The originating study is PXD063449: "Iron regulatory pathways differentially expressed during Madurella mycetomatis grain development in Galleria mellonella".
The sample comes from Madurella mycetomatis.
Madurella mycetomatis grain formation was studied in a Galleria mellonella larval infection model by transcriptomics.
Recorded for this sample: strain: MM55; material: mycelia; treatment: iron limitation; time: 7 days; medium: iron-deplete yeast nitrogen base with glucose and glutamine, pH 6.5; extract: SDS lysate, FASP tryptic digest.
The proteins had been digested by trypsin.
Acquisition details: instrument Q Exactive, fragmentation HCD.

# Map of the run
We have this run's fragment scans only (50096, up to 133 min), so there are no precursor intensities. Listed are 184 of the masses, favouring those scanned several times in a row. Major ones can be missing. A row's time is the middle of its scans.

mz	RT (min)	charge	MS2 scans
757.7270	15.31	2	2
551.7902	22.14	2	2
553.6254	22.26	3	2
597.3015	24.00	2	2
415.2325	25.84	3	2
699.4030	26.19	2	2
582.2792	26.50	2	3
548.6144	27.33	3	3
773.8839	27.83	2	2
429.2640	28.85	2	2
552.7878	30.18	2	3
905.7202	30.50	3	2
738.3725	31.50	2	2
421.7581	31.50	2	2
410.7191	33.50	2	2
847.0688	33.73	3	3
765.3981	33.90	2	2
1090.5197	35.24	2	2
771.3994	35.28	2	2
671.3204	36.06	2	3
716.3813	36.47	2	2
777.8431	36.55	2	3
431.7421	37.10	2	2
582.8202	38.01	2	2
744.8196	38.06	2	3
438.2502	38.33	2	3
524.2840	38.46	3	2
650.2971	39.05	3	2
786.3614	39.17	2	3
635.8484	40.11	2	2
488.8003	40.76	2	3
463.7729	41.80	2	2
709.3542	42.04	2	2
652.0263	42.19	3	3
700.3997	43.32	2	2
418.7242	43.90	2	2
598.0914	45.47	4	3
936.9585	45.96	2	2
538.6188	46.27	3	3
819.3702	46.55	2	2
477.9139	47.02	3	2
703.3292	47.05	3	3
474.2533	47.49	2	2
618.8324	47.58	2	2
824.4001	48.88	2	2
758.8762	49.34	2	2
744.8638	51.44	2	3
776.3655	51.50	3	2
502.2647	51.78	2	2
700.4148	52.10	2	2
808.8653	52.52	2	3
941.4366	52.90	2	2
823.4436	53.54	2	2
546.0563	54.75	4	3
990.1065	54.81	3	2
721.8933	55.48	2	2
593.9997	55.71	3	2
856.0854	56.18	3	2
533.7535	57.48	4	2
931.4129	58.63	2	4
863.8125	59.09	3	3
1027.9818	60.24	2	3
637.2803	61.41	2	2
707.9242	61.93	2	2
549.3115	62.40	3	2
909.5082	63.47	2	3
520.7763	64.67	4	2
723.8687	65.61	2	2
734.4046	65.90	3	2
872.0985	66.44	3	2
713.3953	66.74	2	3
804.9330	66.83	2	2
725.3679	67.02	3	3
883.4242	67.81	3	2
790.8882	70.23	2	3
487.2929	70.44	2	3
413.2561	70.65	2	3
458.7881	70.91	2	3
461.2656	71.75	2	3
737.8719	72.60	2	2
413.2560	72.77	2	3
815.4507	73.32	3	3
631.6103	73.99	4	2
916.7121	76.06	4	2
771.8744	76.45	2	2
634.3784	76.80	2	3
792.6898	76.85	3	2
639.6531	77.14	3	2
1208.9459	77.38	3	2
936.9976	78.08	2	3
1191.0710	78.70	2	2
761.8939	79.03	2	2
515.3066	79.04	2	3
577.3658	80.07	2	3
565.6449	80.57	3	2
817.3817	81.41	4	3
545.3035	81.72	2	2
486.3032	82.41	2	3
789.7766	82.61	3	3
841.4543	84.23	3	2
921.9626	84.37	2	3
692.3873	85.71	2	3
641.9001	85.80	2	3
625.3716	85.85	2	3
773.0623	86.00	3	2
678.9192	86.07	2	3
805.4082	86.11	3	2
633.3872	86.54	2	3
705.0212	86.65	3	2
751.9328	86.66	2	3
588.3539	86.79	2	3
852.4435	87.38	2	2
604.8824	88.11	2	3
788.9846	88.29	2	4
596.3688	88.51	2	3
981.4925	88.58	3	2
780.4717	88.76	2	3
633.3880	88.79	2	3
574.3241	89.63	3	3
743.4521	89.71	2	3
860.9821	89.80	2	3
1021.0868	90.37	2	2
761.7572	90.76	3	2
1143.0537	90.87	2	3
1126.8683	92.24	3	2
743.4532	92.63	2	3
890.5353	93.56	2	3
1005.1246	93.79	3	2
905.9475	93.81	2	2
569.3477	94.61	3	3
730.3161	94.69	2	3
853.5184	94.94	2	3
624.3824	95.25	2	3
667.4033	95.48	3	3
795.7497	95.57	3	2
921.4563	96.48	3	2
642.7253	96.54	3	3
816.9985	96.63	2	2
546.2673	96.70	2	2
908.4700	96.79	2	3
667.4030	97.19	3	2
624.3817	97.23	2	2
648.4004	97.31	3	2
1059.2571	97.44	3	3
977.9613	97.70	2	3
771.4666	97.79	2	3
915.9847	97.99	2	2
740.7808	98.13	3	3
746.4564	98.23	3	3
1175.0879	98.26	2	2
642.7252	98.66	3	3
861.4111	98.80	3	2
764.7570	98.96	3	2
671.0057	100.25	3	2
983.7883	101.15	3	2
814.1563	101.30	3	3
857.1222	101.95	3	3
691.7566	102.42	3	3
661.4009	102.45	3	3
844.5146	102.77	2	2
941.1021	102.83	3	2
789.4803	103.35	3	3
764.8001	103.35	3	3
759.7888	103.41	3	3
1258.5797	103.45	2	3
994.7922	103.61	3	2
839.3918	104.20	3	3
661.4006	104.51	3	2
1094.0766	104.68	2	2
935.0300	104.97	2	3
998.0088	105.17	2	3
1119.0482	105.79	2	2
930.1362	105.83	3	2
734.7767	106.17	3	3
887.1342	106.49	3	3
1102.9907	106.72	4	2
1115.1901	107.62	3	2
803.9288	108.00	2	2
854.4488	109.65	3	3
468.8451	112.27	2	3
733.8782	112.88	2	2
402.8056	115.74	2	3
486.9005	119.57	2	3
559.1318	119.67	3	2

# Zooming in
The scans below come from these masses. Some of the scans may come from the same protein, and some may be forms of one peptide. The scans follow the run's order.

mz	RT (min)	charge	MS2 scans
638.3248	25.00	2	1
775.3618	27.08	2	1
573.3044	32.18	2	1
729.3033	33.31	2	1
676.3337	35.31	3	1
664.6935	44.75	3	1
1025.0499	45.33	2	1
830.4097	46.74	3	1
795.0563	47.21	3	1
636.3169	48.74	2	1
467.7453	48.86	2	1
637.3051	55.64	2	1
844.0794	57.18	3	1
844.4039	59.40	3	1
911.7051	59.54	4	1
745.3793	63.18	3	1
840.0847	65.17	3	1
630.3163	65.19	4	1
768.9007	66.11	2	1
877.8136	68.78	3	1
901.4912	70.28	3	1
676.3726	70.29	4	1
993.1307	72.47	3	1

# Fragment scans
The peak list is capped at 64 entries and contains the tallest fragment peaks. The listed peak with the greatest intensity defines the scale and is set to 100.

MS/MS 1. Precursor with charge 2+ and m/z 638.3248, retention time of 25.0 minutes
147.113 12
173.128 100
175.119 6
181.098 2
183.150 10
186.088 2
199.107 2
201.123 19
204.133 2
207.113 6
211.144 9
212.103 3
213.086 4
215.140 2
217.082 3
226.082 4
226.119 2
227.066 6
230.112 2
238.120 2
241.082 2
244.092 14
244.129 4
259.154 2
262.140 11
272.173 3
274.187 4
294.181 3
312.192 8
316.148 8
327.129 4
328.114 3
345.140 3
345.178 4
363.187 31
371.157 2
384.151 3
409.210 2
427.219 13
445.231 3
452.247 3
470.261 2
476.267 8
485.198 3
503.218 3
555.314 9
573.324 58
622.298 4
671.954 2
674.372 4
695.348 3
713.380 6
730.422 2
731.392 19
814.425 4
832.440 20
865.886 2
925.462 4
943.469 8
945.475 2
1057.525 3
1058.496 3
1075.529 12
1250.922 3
Hits:
#1 SIDQTGTPLTDK, secure
Identified fragments:
173.128: a2
573.324: y5
363.187: y3
832.440: y8
201.123: b2
731.392: y7
244.092: internal DQ
427.219: internal PLTD
147.113: y1
1075.529: y10
262.140: y2
183.150: internal PL-28
211.144: internal PL
555.314: y5-18
476.267: y4
316.148: b3
943.469: y9-17
312.192: internal TPL
713.380: y7-18
814.425: y8-18
345.178: y3-18
674.372: y6
244.129: y2-18
327.129: internal DQT-18
212.103: internal QT-18
294.181: internal TPL-18
1057.525: y10-18
1058.496: y10-17
217.082: internal TD
345.140: internal DQT
215.140: internal LT
230.112: internal QT
199.107: internal TP
181.098: internal TP-18

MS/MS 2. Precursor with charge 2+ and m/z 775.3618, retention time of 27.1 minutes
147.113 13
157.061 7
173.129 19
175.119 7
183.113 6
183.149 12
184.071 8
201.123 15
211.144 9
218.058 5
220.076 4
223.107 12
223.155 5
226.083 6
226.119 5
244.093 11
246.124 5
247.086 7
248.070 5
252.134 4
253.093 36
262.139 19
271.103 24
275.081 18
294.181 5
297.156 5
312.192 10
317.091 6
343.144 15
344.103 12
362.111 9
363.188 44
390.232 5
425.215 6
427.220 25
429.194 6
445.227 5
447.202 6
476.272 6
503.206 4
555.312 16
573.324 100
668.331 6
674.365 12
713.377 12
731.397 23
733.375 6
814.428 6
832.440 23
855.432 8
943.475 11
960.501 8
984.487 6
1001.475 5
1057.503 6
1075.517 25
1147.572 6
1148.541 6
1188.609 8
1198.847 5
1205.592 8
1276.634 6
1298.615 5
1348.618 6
Relative to scan 1, this peptide measures about 274.07 Da heavier. Shared peaks include scan 1's y2, y3, y4, y5, y6, y7, y8 and y10.
Hits:
#1 GGC[+57.0215]SIDQTGTPLTDK, secure
Identified fragments:
573.324: y5
363.188: y3
427.220: internal PLTD
1075.517: y10
731.397: y7
832.440: y8
173.129: internal SI-28
262.139: y2
275.081: b3
555.312: y5-18
201.123: internal SI
147.113: y1
674.365: y6
183.149: internal PL-28
344.103: b4-18
713.377: y7-18
244.093: internal DQ
943.475: y9-17
312.192: internal TPL
211.144: internal PL
362.111: b4
960.501: y9
1188.609: y11
247.086: a3
814.428: y8-18
476.272: y4
183.113: internal SI-18
1057.503: y10-18
248.070: internal C[+57.0215]S
294.181: internal TPL-18
218.058: internal GC[+57.0215]
220.076: internal C[+57.0215]S-28

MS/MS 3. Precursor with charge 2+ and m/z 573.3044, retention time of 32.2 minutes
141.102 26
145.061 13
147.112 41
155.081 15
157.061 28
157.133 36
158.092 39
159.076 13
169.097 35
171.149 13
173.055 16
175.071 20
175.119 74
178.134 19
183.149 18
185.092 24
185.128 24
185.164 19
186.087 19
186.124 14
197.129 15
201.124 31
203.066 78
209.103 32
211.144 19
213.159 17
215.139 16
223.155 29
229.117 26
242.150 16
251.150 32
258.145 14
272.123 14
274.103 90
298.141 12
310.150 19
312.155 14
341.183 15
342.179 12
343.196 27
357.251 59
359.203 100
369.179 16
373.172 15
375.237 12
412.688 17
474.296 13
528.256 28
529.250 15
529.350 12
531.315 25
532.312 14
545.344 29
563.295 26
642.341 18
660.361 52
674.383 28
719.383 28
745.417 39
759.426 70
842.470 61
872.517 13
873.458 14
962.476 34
Hits:
#1 SDALVESSPLK, secure
Identified fragments:
274.103: b3
203.066: b2
759.426: y7
357.251: y3
660.361: y6
147.112: y1
531.315: y5
175.071: a2
642.341: y6-18
369.179: b4-18
272.123: internal SSP
872.517: y8

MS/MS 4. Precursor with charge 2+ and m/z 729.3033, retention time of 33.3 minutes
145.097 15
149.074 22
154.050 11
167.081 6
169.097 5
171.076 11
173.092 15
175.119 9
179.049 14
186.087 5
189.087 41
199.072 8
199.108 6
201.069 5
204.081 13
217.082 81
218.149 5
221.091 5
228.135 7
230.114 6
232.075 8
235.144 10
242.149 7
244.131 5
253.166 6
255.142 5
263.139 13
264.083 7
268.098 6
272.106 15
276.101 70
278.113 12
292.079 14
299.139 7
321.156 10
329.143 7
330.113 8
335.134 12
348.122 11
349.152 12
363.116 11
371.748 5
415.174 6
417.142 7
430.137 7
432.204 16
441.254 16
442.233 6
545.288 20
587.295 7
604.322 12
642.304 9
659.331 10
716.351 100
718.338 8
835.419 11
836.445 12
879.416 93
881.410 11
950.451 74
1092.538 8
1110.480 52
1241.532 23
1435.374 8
Hits:
#1 SEMC[+57.0215]AYGNLRPC[+57.0215], secure
Identified fragments:
716.351: y6
879.416: y7
217.082: b2
950.451: y8
276.101: y2
1110.480: y9
189.087: a2
1241.532: y10
545.288: y4
432.204: y3
441.254: internal GNLR
292.079: internal MC[+57.0215]
179.049: y1
204.081: internal C[+57.0215]A-28
335.134: internal YGN
348.122: b3
363.116: internal MC[+57.0215]A
659.331: y5
642.304: y5-17
199.072: b2-18
330.113: b3-18
232.075: internal C[+57.0215]A
228.135: internal NL
264.083: internal MC[+57.0215]-28
415.174: y3-17
221.091: internal YG

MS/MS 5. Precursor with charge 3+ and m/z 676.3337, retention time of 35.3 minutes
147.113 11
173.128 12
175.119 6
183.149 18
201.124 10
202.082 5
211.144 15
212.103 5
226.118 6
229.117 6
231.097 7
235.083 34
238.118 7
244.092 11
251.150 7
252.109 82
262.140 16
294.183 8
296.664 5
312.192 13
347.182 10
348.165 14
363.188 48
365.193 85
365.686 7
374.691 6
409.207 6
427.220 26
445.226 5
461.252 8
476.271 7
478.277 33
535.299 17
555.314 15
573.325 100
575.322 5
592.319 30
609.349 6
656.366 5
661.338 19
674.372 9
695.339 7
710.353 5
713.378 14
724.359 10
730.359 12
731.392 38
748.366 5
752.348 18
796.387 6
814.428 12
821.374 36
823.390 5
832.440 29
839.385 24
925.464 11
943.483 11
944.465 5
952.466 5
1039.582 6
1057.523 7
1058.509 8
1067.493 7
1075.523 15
Relative to scan 2, this peptide measures about 477.27 Da heavier. Shared peaks include scan 2's y2, y3, y4, y5, y6, y7, y8 and y10. Shifted by that mass: scan 2's b3 to 752.348 (b7 here), b4 to 839.385 (b8 here).
Hits:
#1 NHLLGGC[+57.0215]SIDQTGTPLTDK, secure
Identified fragments:
573.325: y5
365.193: b3
252.109: b2
363.188: y3
731.392: y7
821.374: b8-18
235.083: b2-17
478.277: b4
592.319: b6
832.440: y8
427.220: internal PLTD
839.385: b8
183.149: internal PL-28
752.348: b7
535.299: b5
262.140: y2
211.144: internal PL
555.314: y5-18
1075.523: y10
348.165: b3-17
713.378: y7-18
312.192: internal TPL
173.128: internal SI-28
814.428: y8-18
147.113: y1
244.092: internal DQ
201.124: internal SI
724.359: a7
347.182: b3-18
674.372: y6
294.183: internal TPL-18
461.252: b4-17
1058.509: y10-17
1067.493: b10
476.271: y4
1057.523: y10-18
251.150: internal HL
229.117: internal ID
952.466: b9
656.366: y6-18
823.390: y16-17^2+
296.664: b6^2+

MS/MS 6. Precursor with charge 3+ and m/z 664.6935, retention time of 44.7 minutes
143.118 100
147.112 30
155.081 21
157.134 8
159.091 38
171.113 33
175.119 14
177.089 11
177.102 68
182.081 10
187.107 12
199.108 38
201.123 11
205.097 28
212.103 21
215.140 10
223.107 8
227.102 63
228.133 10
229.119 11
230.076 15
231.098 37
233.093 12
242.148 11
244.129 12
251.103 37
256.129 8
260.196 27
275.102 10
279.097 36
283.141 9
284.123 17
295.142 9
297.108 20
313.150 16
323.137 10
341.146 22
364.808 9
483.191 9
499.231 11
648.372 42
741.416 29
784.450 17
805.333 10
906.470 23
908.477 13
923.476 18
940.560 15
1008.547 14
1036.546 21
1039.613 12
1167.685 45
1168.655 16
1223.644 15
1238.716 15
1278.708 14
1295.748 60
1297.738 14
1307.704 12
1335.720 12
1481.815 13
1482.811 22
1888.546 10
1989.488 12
Hits:
#1 AVGGPEWGAGAVRPEQGLLK, secure
Identified fragments:
143.118: a2
1295.748: y13
1167.685: y11
648.372: y13^2+
159.091: imm. W
171.113: b2
147.112: y1
741.416: y14^2+
260.196: y2
1482.811: y14 isotope
341.146: internal GGPE
212.103: internal GGP
923.476: b19^2+
784.450: y7
284.123: internal GPE
1238.716: y12
940.560: y8
1278.708: y13-17
1481.815: y14
1039.613: y9
228.133: b3

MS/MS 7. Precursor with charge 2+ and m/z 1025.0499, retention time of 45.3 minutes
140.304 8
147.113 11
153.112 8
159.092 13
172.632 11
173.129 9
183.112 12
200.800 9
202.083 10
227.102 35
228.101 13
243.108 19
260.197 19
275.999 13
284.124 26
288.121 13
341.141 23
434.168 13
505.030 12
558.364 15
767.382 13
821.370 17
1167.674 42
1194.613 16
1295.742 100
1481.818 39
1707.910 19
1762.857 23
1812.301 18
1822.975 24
Against scan 6, this peptide measures about 57.03 Da heavier. The peaks in common include scan 6's y1, y2, y11, y13 and y14.
Hits:
#1 GAVGGPEWGAGAVRPEQGLLK, probable
Identified fragments:
1295.742: y13
1167.674: y11
1481.818: y14
227.102: internal PE
284.124: internal GPE
1707.910: y16
260.197: y2
558.364: y5
159.092: imm. W
147.113: y1

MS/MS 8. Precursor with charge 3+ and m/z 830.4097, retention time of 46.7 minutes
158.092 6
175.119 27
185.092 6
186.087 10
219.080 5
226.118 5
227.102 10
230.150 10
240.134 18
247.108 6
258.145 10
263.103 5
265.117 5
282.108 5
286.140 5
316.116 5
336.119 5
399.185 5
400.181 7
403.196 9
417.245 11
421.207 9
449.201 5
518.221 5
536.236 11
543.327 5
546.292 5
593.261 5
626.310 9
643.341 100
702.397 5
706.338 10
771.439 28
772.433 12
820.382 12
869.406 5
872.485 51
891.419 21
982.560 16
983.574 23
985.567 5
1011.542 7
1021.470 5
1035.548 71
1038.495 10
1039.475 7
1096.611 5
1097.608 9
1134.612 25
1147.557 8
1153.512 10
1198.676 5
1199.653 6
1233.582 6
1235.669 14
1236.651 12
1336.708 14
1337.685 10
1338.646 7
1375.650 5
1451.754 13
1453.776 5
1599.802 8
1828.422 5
Hits:
#1 KEYDGLNAFDTTVYTKPEIER, secure
Identified fragments:
643.341: y5
1035.548: y8
872.485: y7
771.439: y6
175.119: y1
1134.612: y9
891.419: b8
240.134: b2-18
1235.669: y10
1336.708: y11
1451.754: y12
820.382: b7
536.236: b4
417.245: y3
227.102: internal PE
258.145: b2
1038.495: b9
1153.512: b10
186.087: internal NA
230.150: a2
706.338: b6
626.310: y5-17
403.196: b3-18
421.207: b3
400.181: internal DGLN
158.092: y1-17
247.108: internal YT-18
263.103: internal FD
546.292: y4
336.119: internal YDG
1021.470: b9-17
286.140: internal DGL
518.221: b4-18
265.117: internal YT
593.261: b5
449.201: internal YDGL

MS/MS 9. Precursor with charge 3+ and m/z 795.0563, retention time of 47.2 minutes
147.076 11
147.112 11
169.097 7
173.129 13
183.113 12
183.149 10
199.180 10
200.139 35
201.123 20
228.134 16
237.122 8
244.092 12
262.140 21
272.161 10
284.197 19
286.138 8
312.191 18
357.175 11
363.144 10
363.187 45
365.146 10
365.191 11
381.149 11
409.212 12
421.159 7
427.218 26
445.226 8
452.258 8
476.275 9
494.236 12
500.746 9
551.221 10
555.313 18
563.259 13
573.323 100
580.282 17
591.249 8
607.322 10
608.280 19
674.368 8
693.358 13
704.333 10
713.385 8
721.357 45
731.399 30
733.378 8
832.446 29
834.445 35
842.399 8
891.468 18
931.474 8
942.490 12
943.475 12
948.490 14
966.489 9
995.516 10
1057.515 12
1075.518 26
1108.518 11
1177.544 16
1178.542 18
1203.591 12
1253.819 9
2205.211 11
Compared with scan 5, the neutral mass is about 356.17 Da heavier. The peaks in common include that scan's y2, y3, y4, y5, y6, y7, y8 and y10. Shifted by that mass: that scan's b2 to 608.280 (b5 here), b3 to 721.357 (b6 here), b4 to 834.445 (b7 here), b5 to 891.468 (b8 here), b6 to 948.490 (b9 here).
Hits:
#1 NLENHLLGGC[+57.0215]SIDQTGTPLTDK, secure
Identified fragments:
573.323: y5
721.357: b6
363.187: y3
834.445: b7
200.139: a2
731.399: y7
832.446: y8
1075.518: y10
427.218: internal PLTD
262.140: y2
201.123: internal SI
284.197: internal LLG
608.280: b5
1178.542: b11-18 isotope
312.191: internal TPL
891.468: b8
555.313: y5-18
580.282: a5
1177.544: b11-18
228.134: b2
948.490: b9
173.129: internal SI-28
943.475: y9-17
244.092: internal EN
1057.515: y10-18
183.113: internal SI-18
409.212: b7-17^2+
942.490: y9-18
494.236: internal LENH
1108.518: b10
365.191: internal NHL
147.112: y1
357.175: b3
381.149: internal ENH
704.333: b6-17
476.275: y4
931.474: b9-17
713.385: y7-18
591.249: b5-17
674.368: y6

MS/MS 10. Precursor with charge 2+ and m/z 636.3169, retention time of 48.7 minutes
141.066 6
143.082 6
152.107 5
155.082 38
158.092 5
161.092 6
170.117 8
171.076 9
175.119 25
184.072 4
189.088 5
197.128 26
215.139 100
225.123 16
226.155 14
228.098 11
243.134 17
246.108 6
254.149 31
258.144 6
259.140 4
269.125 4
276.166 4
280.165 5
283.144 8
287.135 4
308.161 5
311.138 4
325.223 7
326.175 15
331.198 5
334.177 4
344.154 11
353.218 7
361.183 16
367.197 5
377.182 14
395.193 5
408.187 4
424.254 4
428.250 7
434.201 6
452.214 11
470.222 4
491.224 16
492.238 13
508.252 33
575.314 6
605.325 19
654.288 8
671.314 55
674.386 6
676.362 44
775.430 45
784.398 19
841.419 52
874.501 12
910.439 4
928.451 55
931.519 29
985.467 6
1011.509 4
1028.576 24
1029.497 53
Hits:
#1 ELTSGLYFGER, secure
Identified fragments:
215.139: a2
671.314: y5
928.451: y8
1029.497: y9
841.419: y7
508.252: y4
175.119: y1
784.398: y6
243.134: b2
361.183: y3
491.224: y4-17
225.123: b2-18
326.175: b3-18
344.154: y3-17
228.098: internal TSG-18
171.076: internal TS-18
283.144: internal YF-28
654.288: y5-17
161.092: internal TS-28
258.144: internal SGL
246.108: internal TSG
158.092: y1-17
189.088: internal TS
287.135: y2-17
470.222: b5-18
334.177: internal GLY
311.138: internal YF
910.439: y8-18

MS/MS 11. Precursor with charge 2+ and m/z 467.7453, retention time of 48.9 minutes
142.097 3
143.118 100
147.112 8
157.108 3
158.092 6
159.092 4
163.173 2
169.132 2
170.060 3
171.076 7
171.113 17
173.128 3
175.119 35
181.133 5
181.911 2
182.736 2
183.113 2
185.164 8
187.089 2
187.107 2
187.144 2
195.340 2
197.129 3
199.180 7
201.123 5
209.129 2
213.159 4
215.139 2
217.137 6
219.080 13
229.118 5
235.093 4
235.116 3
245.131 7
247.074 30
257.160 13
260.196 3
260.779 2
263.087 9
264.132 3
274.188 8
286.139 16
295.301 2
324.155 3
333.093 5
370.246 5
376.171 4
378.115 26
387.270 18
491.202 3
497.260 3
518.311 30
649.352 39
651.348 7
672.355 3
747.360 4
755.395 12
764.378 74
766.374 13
Hits:
#1 GIDMMLVR, secure
Identified fragments:
143.118: a2
764.378: y6
649.352: y5
175.119: y1
247.074: internal DM
518.311: y4
378.115: internal DMM
387.270: y3
171.113: b2
286.139: b3
219.080: internal DM-28
257.160: y2-17
263.087: internal MM
274.188: y2
185.164: internal LV-28
245.131: internal ML
217.137: internal ML-28
158.092: y1-17
201.123: internal ID-28
370.246: y3-17
229.118: internal ID
235.093: internal MM-28
213.159: internal LV
376.171: internal MML
491.202: internal IDMM
157.108: y1-18

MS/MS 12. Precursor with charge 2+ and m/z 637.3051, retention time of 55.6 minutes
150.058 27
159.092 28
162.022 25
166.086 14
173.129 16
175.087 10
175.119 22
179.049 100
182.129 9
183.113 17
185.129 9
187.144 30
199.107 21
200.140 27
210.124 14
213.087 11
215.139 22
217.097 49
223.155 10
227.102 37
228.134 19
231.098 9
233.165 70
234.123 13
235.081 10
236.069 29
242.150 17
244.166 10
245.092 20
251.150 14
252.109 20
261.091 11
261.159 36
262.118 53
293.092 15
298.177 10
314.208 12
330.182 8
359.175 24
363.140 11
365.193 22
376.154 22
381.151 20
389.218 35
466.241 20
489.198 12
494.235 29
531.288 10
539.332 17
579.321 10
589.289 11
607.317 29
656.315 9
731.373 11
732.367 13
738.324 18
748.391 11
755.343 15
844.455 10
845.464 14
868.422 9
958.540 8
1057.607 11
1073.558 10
Hits:
#1 FNLENHLLGGC[+57.0215], secure
Identified fragments:
179.049: y1
262.118: b2
236.069: y2
494.235: internal LENH
365.193: internal NHL
381.151: internal ENH
245.092: b2-17
228.134: internal LGG
738.324: b6-17
755.343: b6
293.092: y3
234.123: a2
363.140: internal ENH-18
656.315: y6
868.422: b7

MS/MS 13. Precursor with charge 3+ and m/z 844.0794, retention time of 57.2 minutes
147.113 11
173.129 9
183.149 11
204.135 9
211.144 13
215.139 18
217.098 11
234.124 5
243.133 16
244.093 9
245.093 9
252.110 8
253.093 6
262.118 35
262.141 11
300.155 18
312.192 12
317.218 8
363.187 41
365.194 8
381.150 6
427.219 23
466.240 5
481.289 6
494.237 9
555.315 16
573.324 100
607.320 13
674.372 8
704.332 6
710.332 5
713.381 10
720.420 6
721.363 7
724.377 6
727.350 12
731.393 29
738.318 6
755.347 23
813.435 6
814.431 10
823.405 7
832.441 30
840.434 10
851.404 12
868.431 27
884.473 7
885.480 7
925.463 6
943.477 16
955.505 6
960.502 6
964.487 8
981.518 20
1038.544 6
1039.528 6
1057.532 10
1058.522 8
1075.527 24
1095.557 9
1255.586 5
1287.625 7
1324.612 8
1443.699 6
Against scan 9, the neutral mass is about 147.07 Da heavier. Recurring here: that scan's y1, y2, y3, y5, y6, y7, y8 and y10. Shifted by that mass: scan 9's b5 to 755.347 (b6 here), b6 to 868.431 (b7 here), b7 to 981.518 (b8 here), b8 to 1038.544 (b9 here), b9 to 1095.557 (b10 here).
Hits:
#1 FNLENHLLGGC[+57.0215]SIDQTGTPLTDK, secure
Identified fragments:
573.324: y5
363.187: y3
262.118: b2
832.441: y8
731.393: y7
868.431: b7
1075.527: y10
755.347: b6
427.219: internal PLTD
981.518: b8
215.139: internal LT
243.133: internal LE
943.477: y9-17
555.315: y5-18
211.144: internal PL
727.350: a6
851.404: b7-17
312.192: internal TPL
262.141: y2
183.149: internal PL-28
147.113: y1
814.431: y8-18
840.434: a7
713.381: y7-18
245.093: b2-17
494.237: internal LENH
1095.557: b10
244.093: internal EN
365.194: internal NHL
1324.612: b12-18
964.487: b8-17
252.110: internal NH
674.372: y6
1038.544: b9
960.502: y9
381.150: internal ENH
738.318: b6-17
234.124: a2
1255.586: b11

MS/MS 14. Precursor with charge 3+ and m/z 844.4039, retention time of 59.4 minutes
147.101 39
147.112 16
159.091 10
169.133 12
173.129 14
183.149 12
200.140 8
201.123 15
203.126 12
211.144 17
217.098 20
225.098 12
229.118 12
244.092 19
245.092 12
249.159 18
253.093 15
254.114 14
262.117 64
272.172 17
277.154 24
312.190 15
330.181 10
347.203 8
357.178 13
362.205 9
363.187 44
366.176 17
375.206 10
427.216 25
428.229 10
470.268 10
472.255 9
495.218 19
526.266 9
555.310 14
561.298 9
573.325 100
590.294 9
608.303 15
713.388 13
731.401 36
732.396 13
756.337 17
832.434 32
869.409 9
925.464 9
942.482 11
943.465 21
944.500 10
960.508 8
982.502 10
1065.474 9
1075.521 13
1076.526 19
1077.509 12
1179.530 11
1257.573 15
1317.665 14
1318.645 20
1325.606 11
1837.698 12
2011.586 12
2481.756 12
Compared with scan 13, this peptide measures about 0.97 Da heavier. Shared peaks include scan 13's b2, y1, y3, y5, y7, y8, y9 and y10. Moved by the same mass: scan 13's b6 to 756.337, b7 to 869.409, b8 to 982.502.
Hits:
#1 FNLEN[+0.9840]HLLGGC[+57.0215]SIDQTGTPLTDK, probable
Identified fragments:
573.325: y5
262.117: b2
363.187: y3
731.401: y7
832.434: y8
427.216: internal PLTD
943.465: y9-17
244.092: internal DQ
495.218: internal LEN[+0.9840]H
366.176: internal N[+0.9840]HL
756.337: b6
211.144: internal PL
147.112: y1
312.190: internal TPL
201.123: internal SI
253.093: internal N[+0.9840]H
555.310: y5-18
173.129: internal SI-28
1075.521: y10
357.178: internal NLE
713.388: y7-18
183.149: internal PL-28
245.092: b2-17
225.098: internal N[+0.9840]H-28
229.118: internal ID
1325.606: b12-18
942.482: y9-18
982.502: b8
375.206: b3
869.409: b7
960.508: y9
347.203: a3

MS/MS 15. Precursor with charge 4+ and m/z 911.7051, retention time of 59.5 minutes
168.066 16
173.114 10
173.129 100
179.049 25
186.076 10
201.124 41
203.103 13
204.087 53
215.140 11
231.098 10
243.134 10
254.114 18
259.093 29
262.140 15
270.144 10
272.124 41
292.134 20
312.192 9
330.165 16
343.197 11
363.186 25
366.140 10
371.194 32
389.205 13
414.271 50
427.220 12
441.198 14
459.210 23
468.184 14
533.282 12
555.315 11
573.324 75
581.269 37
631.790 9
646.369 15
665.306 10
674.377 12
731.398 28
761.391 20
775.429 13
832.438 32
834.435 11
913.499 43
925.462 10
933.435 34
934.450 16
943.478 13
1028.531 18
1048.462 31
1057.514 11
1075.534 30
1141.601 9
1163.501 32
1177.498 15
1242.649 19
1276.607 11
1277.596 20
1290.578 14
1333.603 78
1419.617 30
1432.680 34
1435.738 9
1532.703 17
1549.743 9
Hits:
#1 TVEELSPTAGKFNLENHLLGGC[+57.0215]SIDQTGTPLTDK isolated at M+1, probable
Identified fragments:
173.129: a2
573.324: y5
201.124: b2
832.438: y8
1075.534: y10
731.398: y7
363.186: y3
459.210: b4
1242.649: b12-18
1532.703: y15-17
330.165: b3
934.450: b17^2+
262.140: y2
441.198: b4-18
943.478: y9-17
427.220: internal ELSP
674.377: y6
1057.514: y10-18
555.315: y5-18
925.462: b17-18^2+
270.144: internal PTA
1549.743: y15
312.192: internal TPL

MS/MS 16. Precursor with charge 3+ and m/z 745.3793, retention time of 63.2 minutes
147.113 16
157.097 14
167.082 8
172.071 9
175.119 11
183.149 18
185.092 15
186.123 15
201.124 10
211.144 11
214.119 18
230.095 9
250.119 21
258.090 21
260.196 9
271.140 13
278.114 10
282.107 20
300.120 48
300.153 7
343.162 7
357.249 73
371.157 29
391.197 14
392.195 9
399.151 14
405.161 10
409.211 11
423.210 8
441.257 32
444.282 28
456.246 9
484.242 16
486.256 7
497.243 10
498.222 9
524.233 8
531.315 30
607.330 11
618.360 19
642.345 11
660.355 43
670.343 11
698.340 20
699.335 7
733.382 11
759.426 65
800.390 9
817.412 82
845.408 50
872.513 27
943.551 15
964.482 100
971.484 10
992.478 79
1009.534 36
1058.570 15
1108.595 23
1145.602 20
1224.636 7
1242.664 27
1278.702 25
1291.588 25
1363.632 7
Relative to scan 3, this peptide measures about 1088.52 Da heavier. Shared peaks include that scan's y1, y3, y5, y6, y7 and y8. Moved by the same mass: scan 3's b2 to 1291.588 (b11 here).
Hits:
#1 GNLRPC[+57.0215]FFPSDALVESSPLK, secure
Identified fragments:
964.482: a8
817.412: a7
992.478: b8
357.249: y3
759.426: y7
845.408: b7
300.120: internal PSD
660.355: y6
441.257: b4
531.315: y5
371.157: internal PSDA
444.282: y4
872.513: y8
1242.664: y12
1291.588: b11
258.090: internal PC[+57.0215]
282.107: internal PSD-18
698.340: b6
1145.602: y11
183.149: internal PL-28
147.113: y1
484.242: internal PSDAL
185.092: internal PS
1058.570: y10
943.551: y9
157.097: internal PS-28
211.144: internal PL
670.343: a6
642.345: y6-18
405.161: internal PC[+57.0215]F
172.071: b2
260.196: y2
392.195: internal FFP
230.095: internal PC[+57.0215]-28
423.210: b7^2+
167.082: internal PS-18
300.153: internal DAL
1224.636: y12-18

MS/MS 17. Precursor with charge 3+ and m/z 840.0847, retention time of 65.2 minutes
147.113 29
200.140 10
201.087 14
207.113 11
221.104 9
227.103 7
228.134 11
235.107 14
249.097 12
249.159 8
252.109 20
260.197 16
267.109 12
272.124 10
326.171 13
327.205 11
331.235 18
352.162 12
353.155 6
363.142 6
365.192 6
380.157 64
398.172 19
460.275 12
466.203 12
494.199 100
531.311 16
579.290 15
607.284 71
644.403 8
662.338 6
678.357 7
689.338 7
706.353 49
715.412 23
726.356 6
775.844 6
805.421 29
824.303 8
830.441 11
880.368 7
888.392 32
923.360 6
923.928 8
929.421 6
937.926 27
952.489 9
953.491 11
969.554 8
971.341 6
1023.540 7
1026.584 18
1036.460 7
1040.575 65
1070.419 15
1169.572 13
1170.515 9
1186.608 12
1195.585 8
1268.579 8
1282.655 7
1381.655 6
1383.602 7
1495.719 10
Hits:
#1 [+42.0106]-AEHNIVVFAGDHC[+57.0215]GPEVIAEAIK, secure
Identified fragments:
494.199: b4
607.284: b5
380.157: b3
706.353: b6
888.392: b16^2+
147.113: y1
805.421: b7
937.926: b17^2+
252.109: internal HN
331.235: y3
1026.584: y10
260.197: y2
531.311: y5
579.290: a5
201.087: internal AE
326.171: internal PEV
1186.608: y11
460.275: y4
267.109: internal EH
249.097: internal EH-18
466.203: a4
352.162: a3
327.205: internal NIV
953.491: b8 isotope
228.134: internal NI
272.124: internal AEA
1495.719: y14
200.140: internal NI-28
952.489: b8
1195.585: b11
969.554: y9
644.403: y6
678.357: a6
227.103: internal PE
365.192: internal HNI
662.338: y12^2+
929.421: b17-17^2+

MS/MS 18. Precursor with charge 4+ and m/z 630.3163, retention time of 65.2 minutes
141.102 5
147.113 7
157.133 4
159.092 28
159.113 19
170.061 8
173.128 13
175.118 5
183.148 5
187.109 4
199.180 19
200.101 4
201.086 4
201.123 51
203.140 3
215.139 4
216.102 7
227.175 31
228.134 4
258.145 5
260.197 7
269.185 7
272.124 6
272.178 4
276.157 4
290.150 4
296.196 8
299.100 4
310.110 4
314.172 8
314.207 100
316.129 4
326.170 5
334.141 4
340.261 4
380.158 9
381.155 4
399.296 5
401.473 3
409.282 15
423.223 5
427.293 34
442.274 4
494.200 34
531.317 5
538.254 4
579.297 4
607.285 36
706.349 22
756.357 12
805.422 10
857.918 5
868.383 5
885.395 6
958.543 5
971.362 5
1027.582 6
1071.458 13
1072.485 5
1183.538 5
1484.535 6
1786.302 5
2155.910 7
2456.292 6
The same neutral mass as scan 17, at another charge and at about the same time. The peaks in common include that scan's b3, b4, b5, b6, b7, y1, y2 and y5.
Hits:
#1 [+42.0106]-AEHNIVVFAGDHC[+57.0215]GPEVIAEAIK, probable
Identified fragments:
314.207: y3-17
607.285: b5
494.200: b4
706.349: b6
805.422: b7
380.158: b3
314.172: internal IAE
260.197: y2
147.113: y1
272.124: internal AEA
326.170: internal PEV
531.317: y5
381.155: internal EHN

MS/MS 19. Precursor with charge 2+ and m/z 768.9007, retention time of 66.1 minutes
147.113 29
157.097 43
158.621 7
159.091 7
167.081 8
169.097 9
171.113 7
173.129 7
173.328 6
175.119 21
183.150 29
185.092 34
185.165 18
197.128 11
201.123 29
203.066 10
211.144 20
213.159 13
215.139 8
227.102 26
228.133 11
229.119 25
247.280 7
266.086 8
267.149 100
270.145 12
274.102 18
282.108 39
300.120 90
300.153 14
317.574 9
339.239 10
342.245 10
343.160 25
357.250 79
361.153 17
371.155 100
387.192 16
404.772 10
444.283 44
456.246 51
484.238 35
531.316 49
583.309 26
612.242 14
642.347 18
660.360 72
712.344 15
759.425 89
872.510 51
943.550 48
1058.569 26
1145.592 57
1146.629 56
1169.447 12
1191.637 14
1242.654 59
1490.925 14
Relative to scan 3, this peptide measures about 391.19 Da heavier. Shared peaks include that scan's y1, y3, y5, y6, y7 and y8.
Hits:
#1 FFPSDALVESSPLK, secure
Identified fragments:
267.149: a2
371.155: internal PSDA
300.120: internal PSD
759.425: y7
357.250: y3
660.360: y6
1242.654: y12
1145.592: y11
872.510: y8
531.316: y5
943.550: y9
444.283: y4
157.097: internal PS-28
282.108: internal PSD-18
484.238: internal PSDAL
185.092: internal PS
147.113: y1
201.123: internal VE-28
183.150: internal PL-28
1058.569: y10
583.309: internal PSDALV
229.119: internal VE
211.144: internal PL
185.165: internal LV-28
642.347: y6-18
274.102: internal SDA
300.153: internal DAL
213.159: internal LV
203.066: internal SD
339.239: y3-18
167.081: internal PS-18

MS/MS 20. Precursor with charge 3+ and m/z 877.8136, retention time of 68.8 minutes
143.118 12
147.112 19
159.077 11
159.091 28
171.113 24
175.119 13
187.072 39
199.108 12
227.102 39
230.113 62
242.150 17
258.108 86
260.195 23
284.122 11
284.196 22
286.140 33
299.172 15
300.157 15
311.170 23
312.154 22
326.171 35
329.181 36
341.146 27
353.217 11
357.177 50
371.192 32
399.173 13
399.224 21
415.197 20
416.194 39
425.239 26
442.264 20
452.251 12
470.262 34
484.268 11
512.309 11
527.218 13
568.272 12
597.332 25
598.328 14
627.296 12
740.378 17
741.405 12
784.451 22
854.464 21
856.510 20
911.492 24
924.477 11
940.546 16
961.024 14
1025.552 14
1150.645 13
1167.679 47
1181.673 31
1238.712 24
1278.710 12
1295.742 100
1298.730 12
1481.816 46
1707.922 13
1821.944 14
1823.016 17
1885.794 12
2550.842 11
Compared with scan 7, this peptide measures about 582.33 Da heavier. Shared peaks include that scan's y1, y2, y11, y13, y14 and y16.
Hits:
#1 ADAVLLGAVGGPEWGAGAVRPEQGLLK, secure
Identified fragments:
1295.742: y13
258.108: b3
230.113: a3
357.177: b4
1167.679: y11
1481.816: y14
187.072: b2
227.102: internal PE
329.181: a4
470.262: b5
286.140: internal DAV
159.091: imm. W
341.146: internal GGPE
1238.712: y12
171.113: internal AV
911.492: y18^2+
260.195: y2
311.170: internal VGGP
284.196: internal AVL
784.451: y7
854.464: y16^2+
399.224: internal DAVL
442.264: a5
147.112: y1
242.150: internal LGA
940.546: y8
299.172: internal QGL
961.024: y19^2+
1821.944: y18
1150.645: y11-17
1707.922: y16
741.405: y14^2+
1278.710: y13-17
143.118: internal AV-28
452.251: b5-18
199.108: internal PE-28
924.477: b20^2+
159.077: a2
284.122: internal GPE

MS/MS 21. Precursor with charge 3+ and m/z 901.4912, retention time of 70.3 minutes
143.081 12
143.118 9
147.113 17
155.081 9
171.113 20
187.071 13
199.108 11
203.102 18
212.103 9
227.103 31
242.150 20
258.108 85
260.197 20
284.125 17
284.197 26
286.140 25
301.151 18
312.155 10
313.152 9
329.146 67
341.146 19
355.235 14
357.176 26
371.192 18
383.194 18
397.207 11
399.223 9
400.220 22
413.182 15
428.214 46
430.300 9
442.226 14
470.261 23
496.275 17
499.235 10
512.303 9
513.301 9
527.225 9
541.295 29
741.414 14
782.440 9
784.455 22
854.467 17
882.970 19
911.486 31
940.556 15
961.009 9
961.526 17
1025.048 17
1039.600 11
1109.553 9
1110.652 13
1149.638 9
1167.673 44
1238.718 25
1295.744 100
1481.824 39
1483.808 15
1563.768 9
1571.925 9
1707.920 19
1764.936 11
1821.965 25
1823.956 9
Against scan 20, the neutral mass is about 71.03 Da heavier. Shared peaks include scan 20's y13, y14, y14^2+, y16, y16^2+, y18, y18^2+ and y19^2+. Moved by the same mass: that scan's b2 to 258.108 (b3 here), b3 to 329.146 (b4 here), b4 to 428.214 (b5 here), b5 to 541.295 (b6 here).
Hits:
#1 AADAVLLGAVGGPEWGAGAVRPEQGLLK, secure
Identified fragments:
1295.744: y13
258.108: b3
329.146: b4
428.214: b5
1167.673: y11
1481.824: y14
227.103: internal PE
911.486: y18^2+
541.295: b6
357.176: internal ADAV
284.197: internal AVL
1238.718: y12
286.140: internal DAV
1821.965: y18
784.455: y7
400.220: a5
260.197: y2
242.150: internal LGA
171.113: internal AV
341.146: internal GGPE
882.970: y17^2+
1707.920: y16
301.151: a4
147.113: y1
854.467: y16^2+
1025.048: y21^2+
284.125: internal GPE
413.182: internal PEW
940.556: y8
355.235: internal LLGA
741.414: y14^2+
1110.652: y10
187.071: internal AD
143.081: b2
1764.936: y17
199.108: internal PE-28
430.300: y4
212.103: internal GGP
513.301: a6
143.118: internal AV-28
782.440: b9
399.223: internal DAVL
961.009: y19^2+
155.081: internal GP

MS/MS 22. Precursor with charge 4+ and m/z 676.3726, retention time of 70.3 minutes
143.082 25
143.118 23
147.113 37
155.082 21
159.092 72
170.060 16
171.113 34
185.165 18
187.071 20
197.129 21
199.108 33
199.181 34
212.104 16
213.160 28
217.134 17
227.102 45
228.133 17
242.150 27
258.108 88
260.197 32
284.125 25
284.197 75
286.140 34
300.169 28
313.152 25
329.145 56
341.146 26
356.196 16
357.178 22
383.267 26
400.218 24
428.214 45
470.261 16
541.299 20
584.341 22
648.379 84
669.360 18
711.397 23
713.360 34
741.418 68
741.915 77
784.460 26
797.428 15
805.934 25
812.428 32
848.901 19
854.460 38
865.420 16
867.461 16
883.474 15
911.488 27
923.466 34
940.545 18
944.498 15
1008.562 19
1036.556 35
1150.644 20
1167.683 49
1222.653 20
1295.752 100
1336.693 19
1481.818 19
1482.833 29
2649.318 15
The same neutral mass as scan 21, in a different charge state and at about the same time. Recurring here: scan 21's y7, y8, y11, y13, y14, y14^2+, y16^2+ and y18^2+.
Hits:
#1 AADAVLLGAVGGPEWGAGAVRPEQGLLK, secure
Identified fragments:
1295.752: y13
258.108: b3
648.379: y13^2+
741.915: y14^2+ isotope
284.197: internal AVL
159.092: imm. W
741.418: y14^2+
329.145: b4
1167.683: y11
428.214: b5
227.102: internal PE
854.460: y16^2+
147.113: y1
171.113: internal AV
286.140: internal DAV
199.108: internal PE-28
260.197: y2
1482.833: y14 isotope
213.160: internal VL
242.150: internal LGA
911.488: y18^2+
383.267: internal VLLG
784.460: y7
341.146: internal GGPE
805.934: y15^2+
143.082: b2
284.125: internal GPE
400.218: a5
143.118: internal AV-28
711.397: b8
584.341: y11^2+
357.178: internal ADAV
155.082: internal GP
541.299: b6
1150.644: y11-17
187.071: internal AD
1481.818: y14
185.165: internal VL-28
940.545: y8
228.133: internal GAV
212.104: internal GGP
797.428: y15-17^2+

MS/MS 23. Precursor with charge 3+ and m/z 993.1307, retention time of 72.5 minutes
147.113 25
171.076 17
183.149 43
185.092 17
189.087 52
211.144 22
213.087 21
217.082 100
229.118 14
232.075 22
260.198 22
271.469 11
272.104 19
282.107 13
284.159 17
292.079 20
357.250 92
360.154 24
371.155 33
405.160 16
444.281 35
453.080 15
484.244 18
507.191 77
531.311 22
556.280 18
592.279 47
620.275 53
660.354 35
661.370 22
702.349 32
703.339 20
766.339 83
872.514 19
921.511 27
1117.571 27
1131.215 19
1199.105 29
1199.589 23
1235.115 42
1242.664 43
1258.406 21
Hits:
#1 SEMC[+57.0215]AYGNLRPC[+57.0215]FFPSDALVESSPLK isolated at M+2, probable
Identified fragments:
217.082: b2
357.250: y3
189.087: a2
1242.664: y12
444.281: y4
660.354: y6
371.155: internal PSDA
1199.105: y21^2+
1117.571: y20^2+
147.113: y1
531.311: y5
260.198: y2
872.514: y8
484.244: internal PSDAL
405.160: internal PC[+57.0215]F

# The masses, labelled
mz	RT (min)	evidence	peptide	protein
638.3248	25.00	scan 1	SIDQTGTPLTDK	3-isopropylmalate dehydrogenase (A0A175VWJ3)
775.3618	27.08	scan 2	GGC[+57.0215]SIDQTGTPLTDK	3-isopropylmalate dehydrogenase (A0A175VWJ3)
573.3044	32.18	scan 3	SDALVESSPLK	3-isopropylmalate dehydrogenase (A0A175VWJ3)
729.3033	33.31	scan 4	SEMC[+57.0215]AYGNLRPC[+57.0215]	3-isopropylmalate dehydrogenase (A0A175VWJ3)
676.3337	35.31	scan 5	NHLLGGC[+57.0215]SIDQTGTPLTDK	3-isopropylmalate dehydrogenase (A0A175VWJ3)
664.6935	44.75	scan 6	AVGGPEWGAGAVRPEQGLLK	3-isopropylmalate dehydrogenase (A0A175VWJ3)
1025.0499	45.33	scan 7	GAVGGPEWGAGAVRPEQGLLK	3-isopropylmalate dehydrogenase (A0A175VWJ3)
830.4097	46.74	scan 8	KEYDGLNAFDTTVYTKPEIER	3-isopropylmalate dehydrogenase (A0A175VWJ3)
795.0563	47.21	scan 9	NLENHLLGGC[+57.0215]SIDQTGTPLTDK	3-isopropylmalate dehydrogenase (A0A175VWJ3)
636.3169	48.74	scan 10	ELTSGLYFGER	3-isopropylmalate dehydrogenase (A0A175VWJ3)
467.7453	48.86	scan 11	GIDMMLVR	3-isopropylmalate dehydrogenase (A0A175VWJ3)
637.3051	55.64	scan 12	FNLENHLLGGC[+57.0215]	3-isopropylmalate dehydrogenase (A0A175VWJ3)
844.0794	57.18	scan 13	FNLENHLLGGC[+57.0215]SIDQTGTPLTDK	3-isopropylmalate dehydrogenase (A0A175VWJ3)
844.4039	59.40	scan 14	FNLEN[+0.9840]HLLGGC[+57.0215]SIDQTGTPLTDK	3-isopropylmalate dehydrogenase (A0A175VWJ3)
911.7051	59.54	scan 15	TVEELSPTAGKFNLENHLLGGC[+57.0215]SIDQTGTPLTDK isolated at M+1	3-isopropylmalate dehydrogenase (A0A175VWJ3)
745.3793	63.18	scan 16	GNLRPC[+57.0215]FFPSDALVESSPLK	3-isopropylmalate dehydrogenase (A0A175VWJ3)
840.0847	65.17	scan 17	[+42.0106]-AEHNIVVFAGDHC[+57.0215]GPEVIAEAIK	3-isopropylmalate dehydrogenase (A0A175VWJ3)
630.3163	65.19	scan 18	[+42.0106]-AEHNIVVFAGDHC[+57.0215]GPEVIAEAIK	3-isopropylmalate dehydrogenase (A0A175VWJ3)
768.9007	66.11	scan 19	FFPSDALVESSPLK	3-isopropylmalate dehydrogenase (A0A175VWJ3)
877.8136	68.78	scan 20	ADAVLLGAVGGPEWGAGAVRPEQGLLK	3-isopropylmalate dehydrogenase (A0A175VWJ3)
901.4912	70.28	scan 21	AADAVLLGAVGGPEWGAGAVRPEQGLLK	3-isopropylmalate dehydrogenase (A0A175VWJ3)
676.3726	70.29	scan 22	AADAVLLGAVGGPEWGAGAVRPEQGLLK	3-isopropylmalate dehydrogenase (A0A175VWJ3)
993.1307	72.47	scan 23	SEMC[+57.0215]AYGNLRPC[+57.0215]FFPSDALVESSPLK isolated at M+2	3-isopropylmalate dehydrogenase (A0A175VWJ3)

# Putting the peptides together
- Scans 1, 2, 3, 4, 5, 6, 7, 8, 9, 10, 11, 12, 13, 14, 15, 16, 17, 18, 19, 20, 21, 22 and 23: 20 peptides of 3-isopropylmalate dehydrogenase (MMYC01_207735, A0A175VWJ3). These scans cover residues 2-24, 28-61, 68-95, 98-123 and 129-168 of its 363 residues.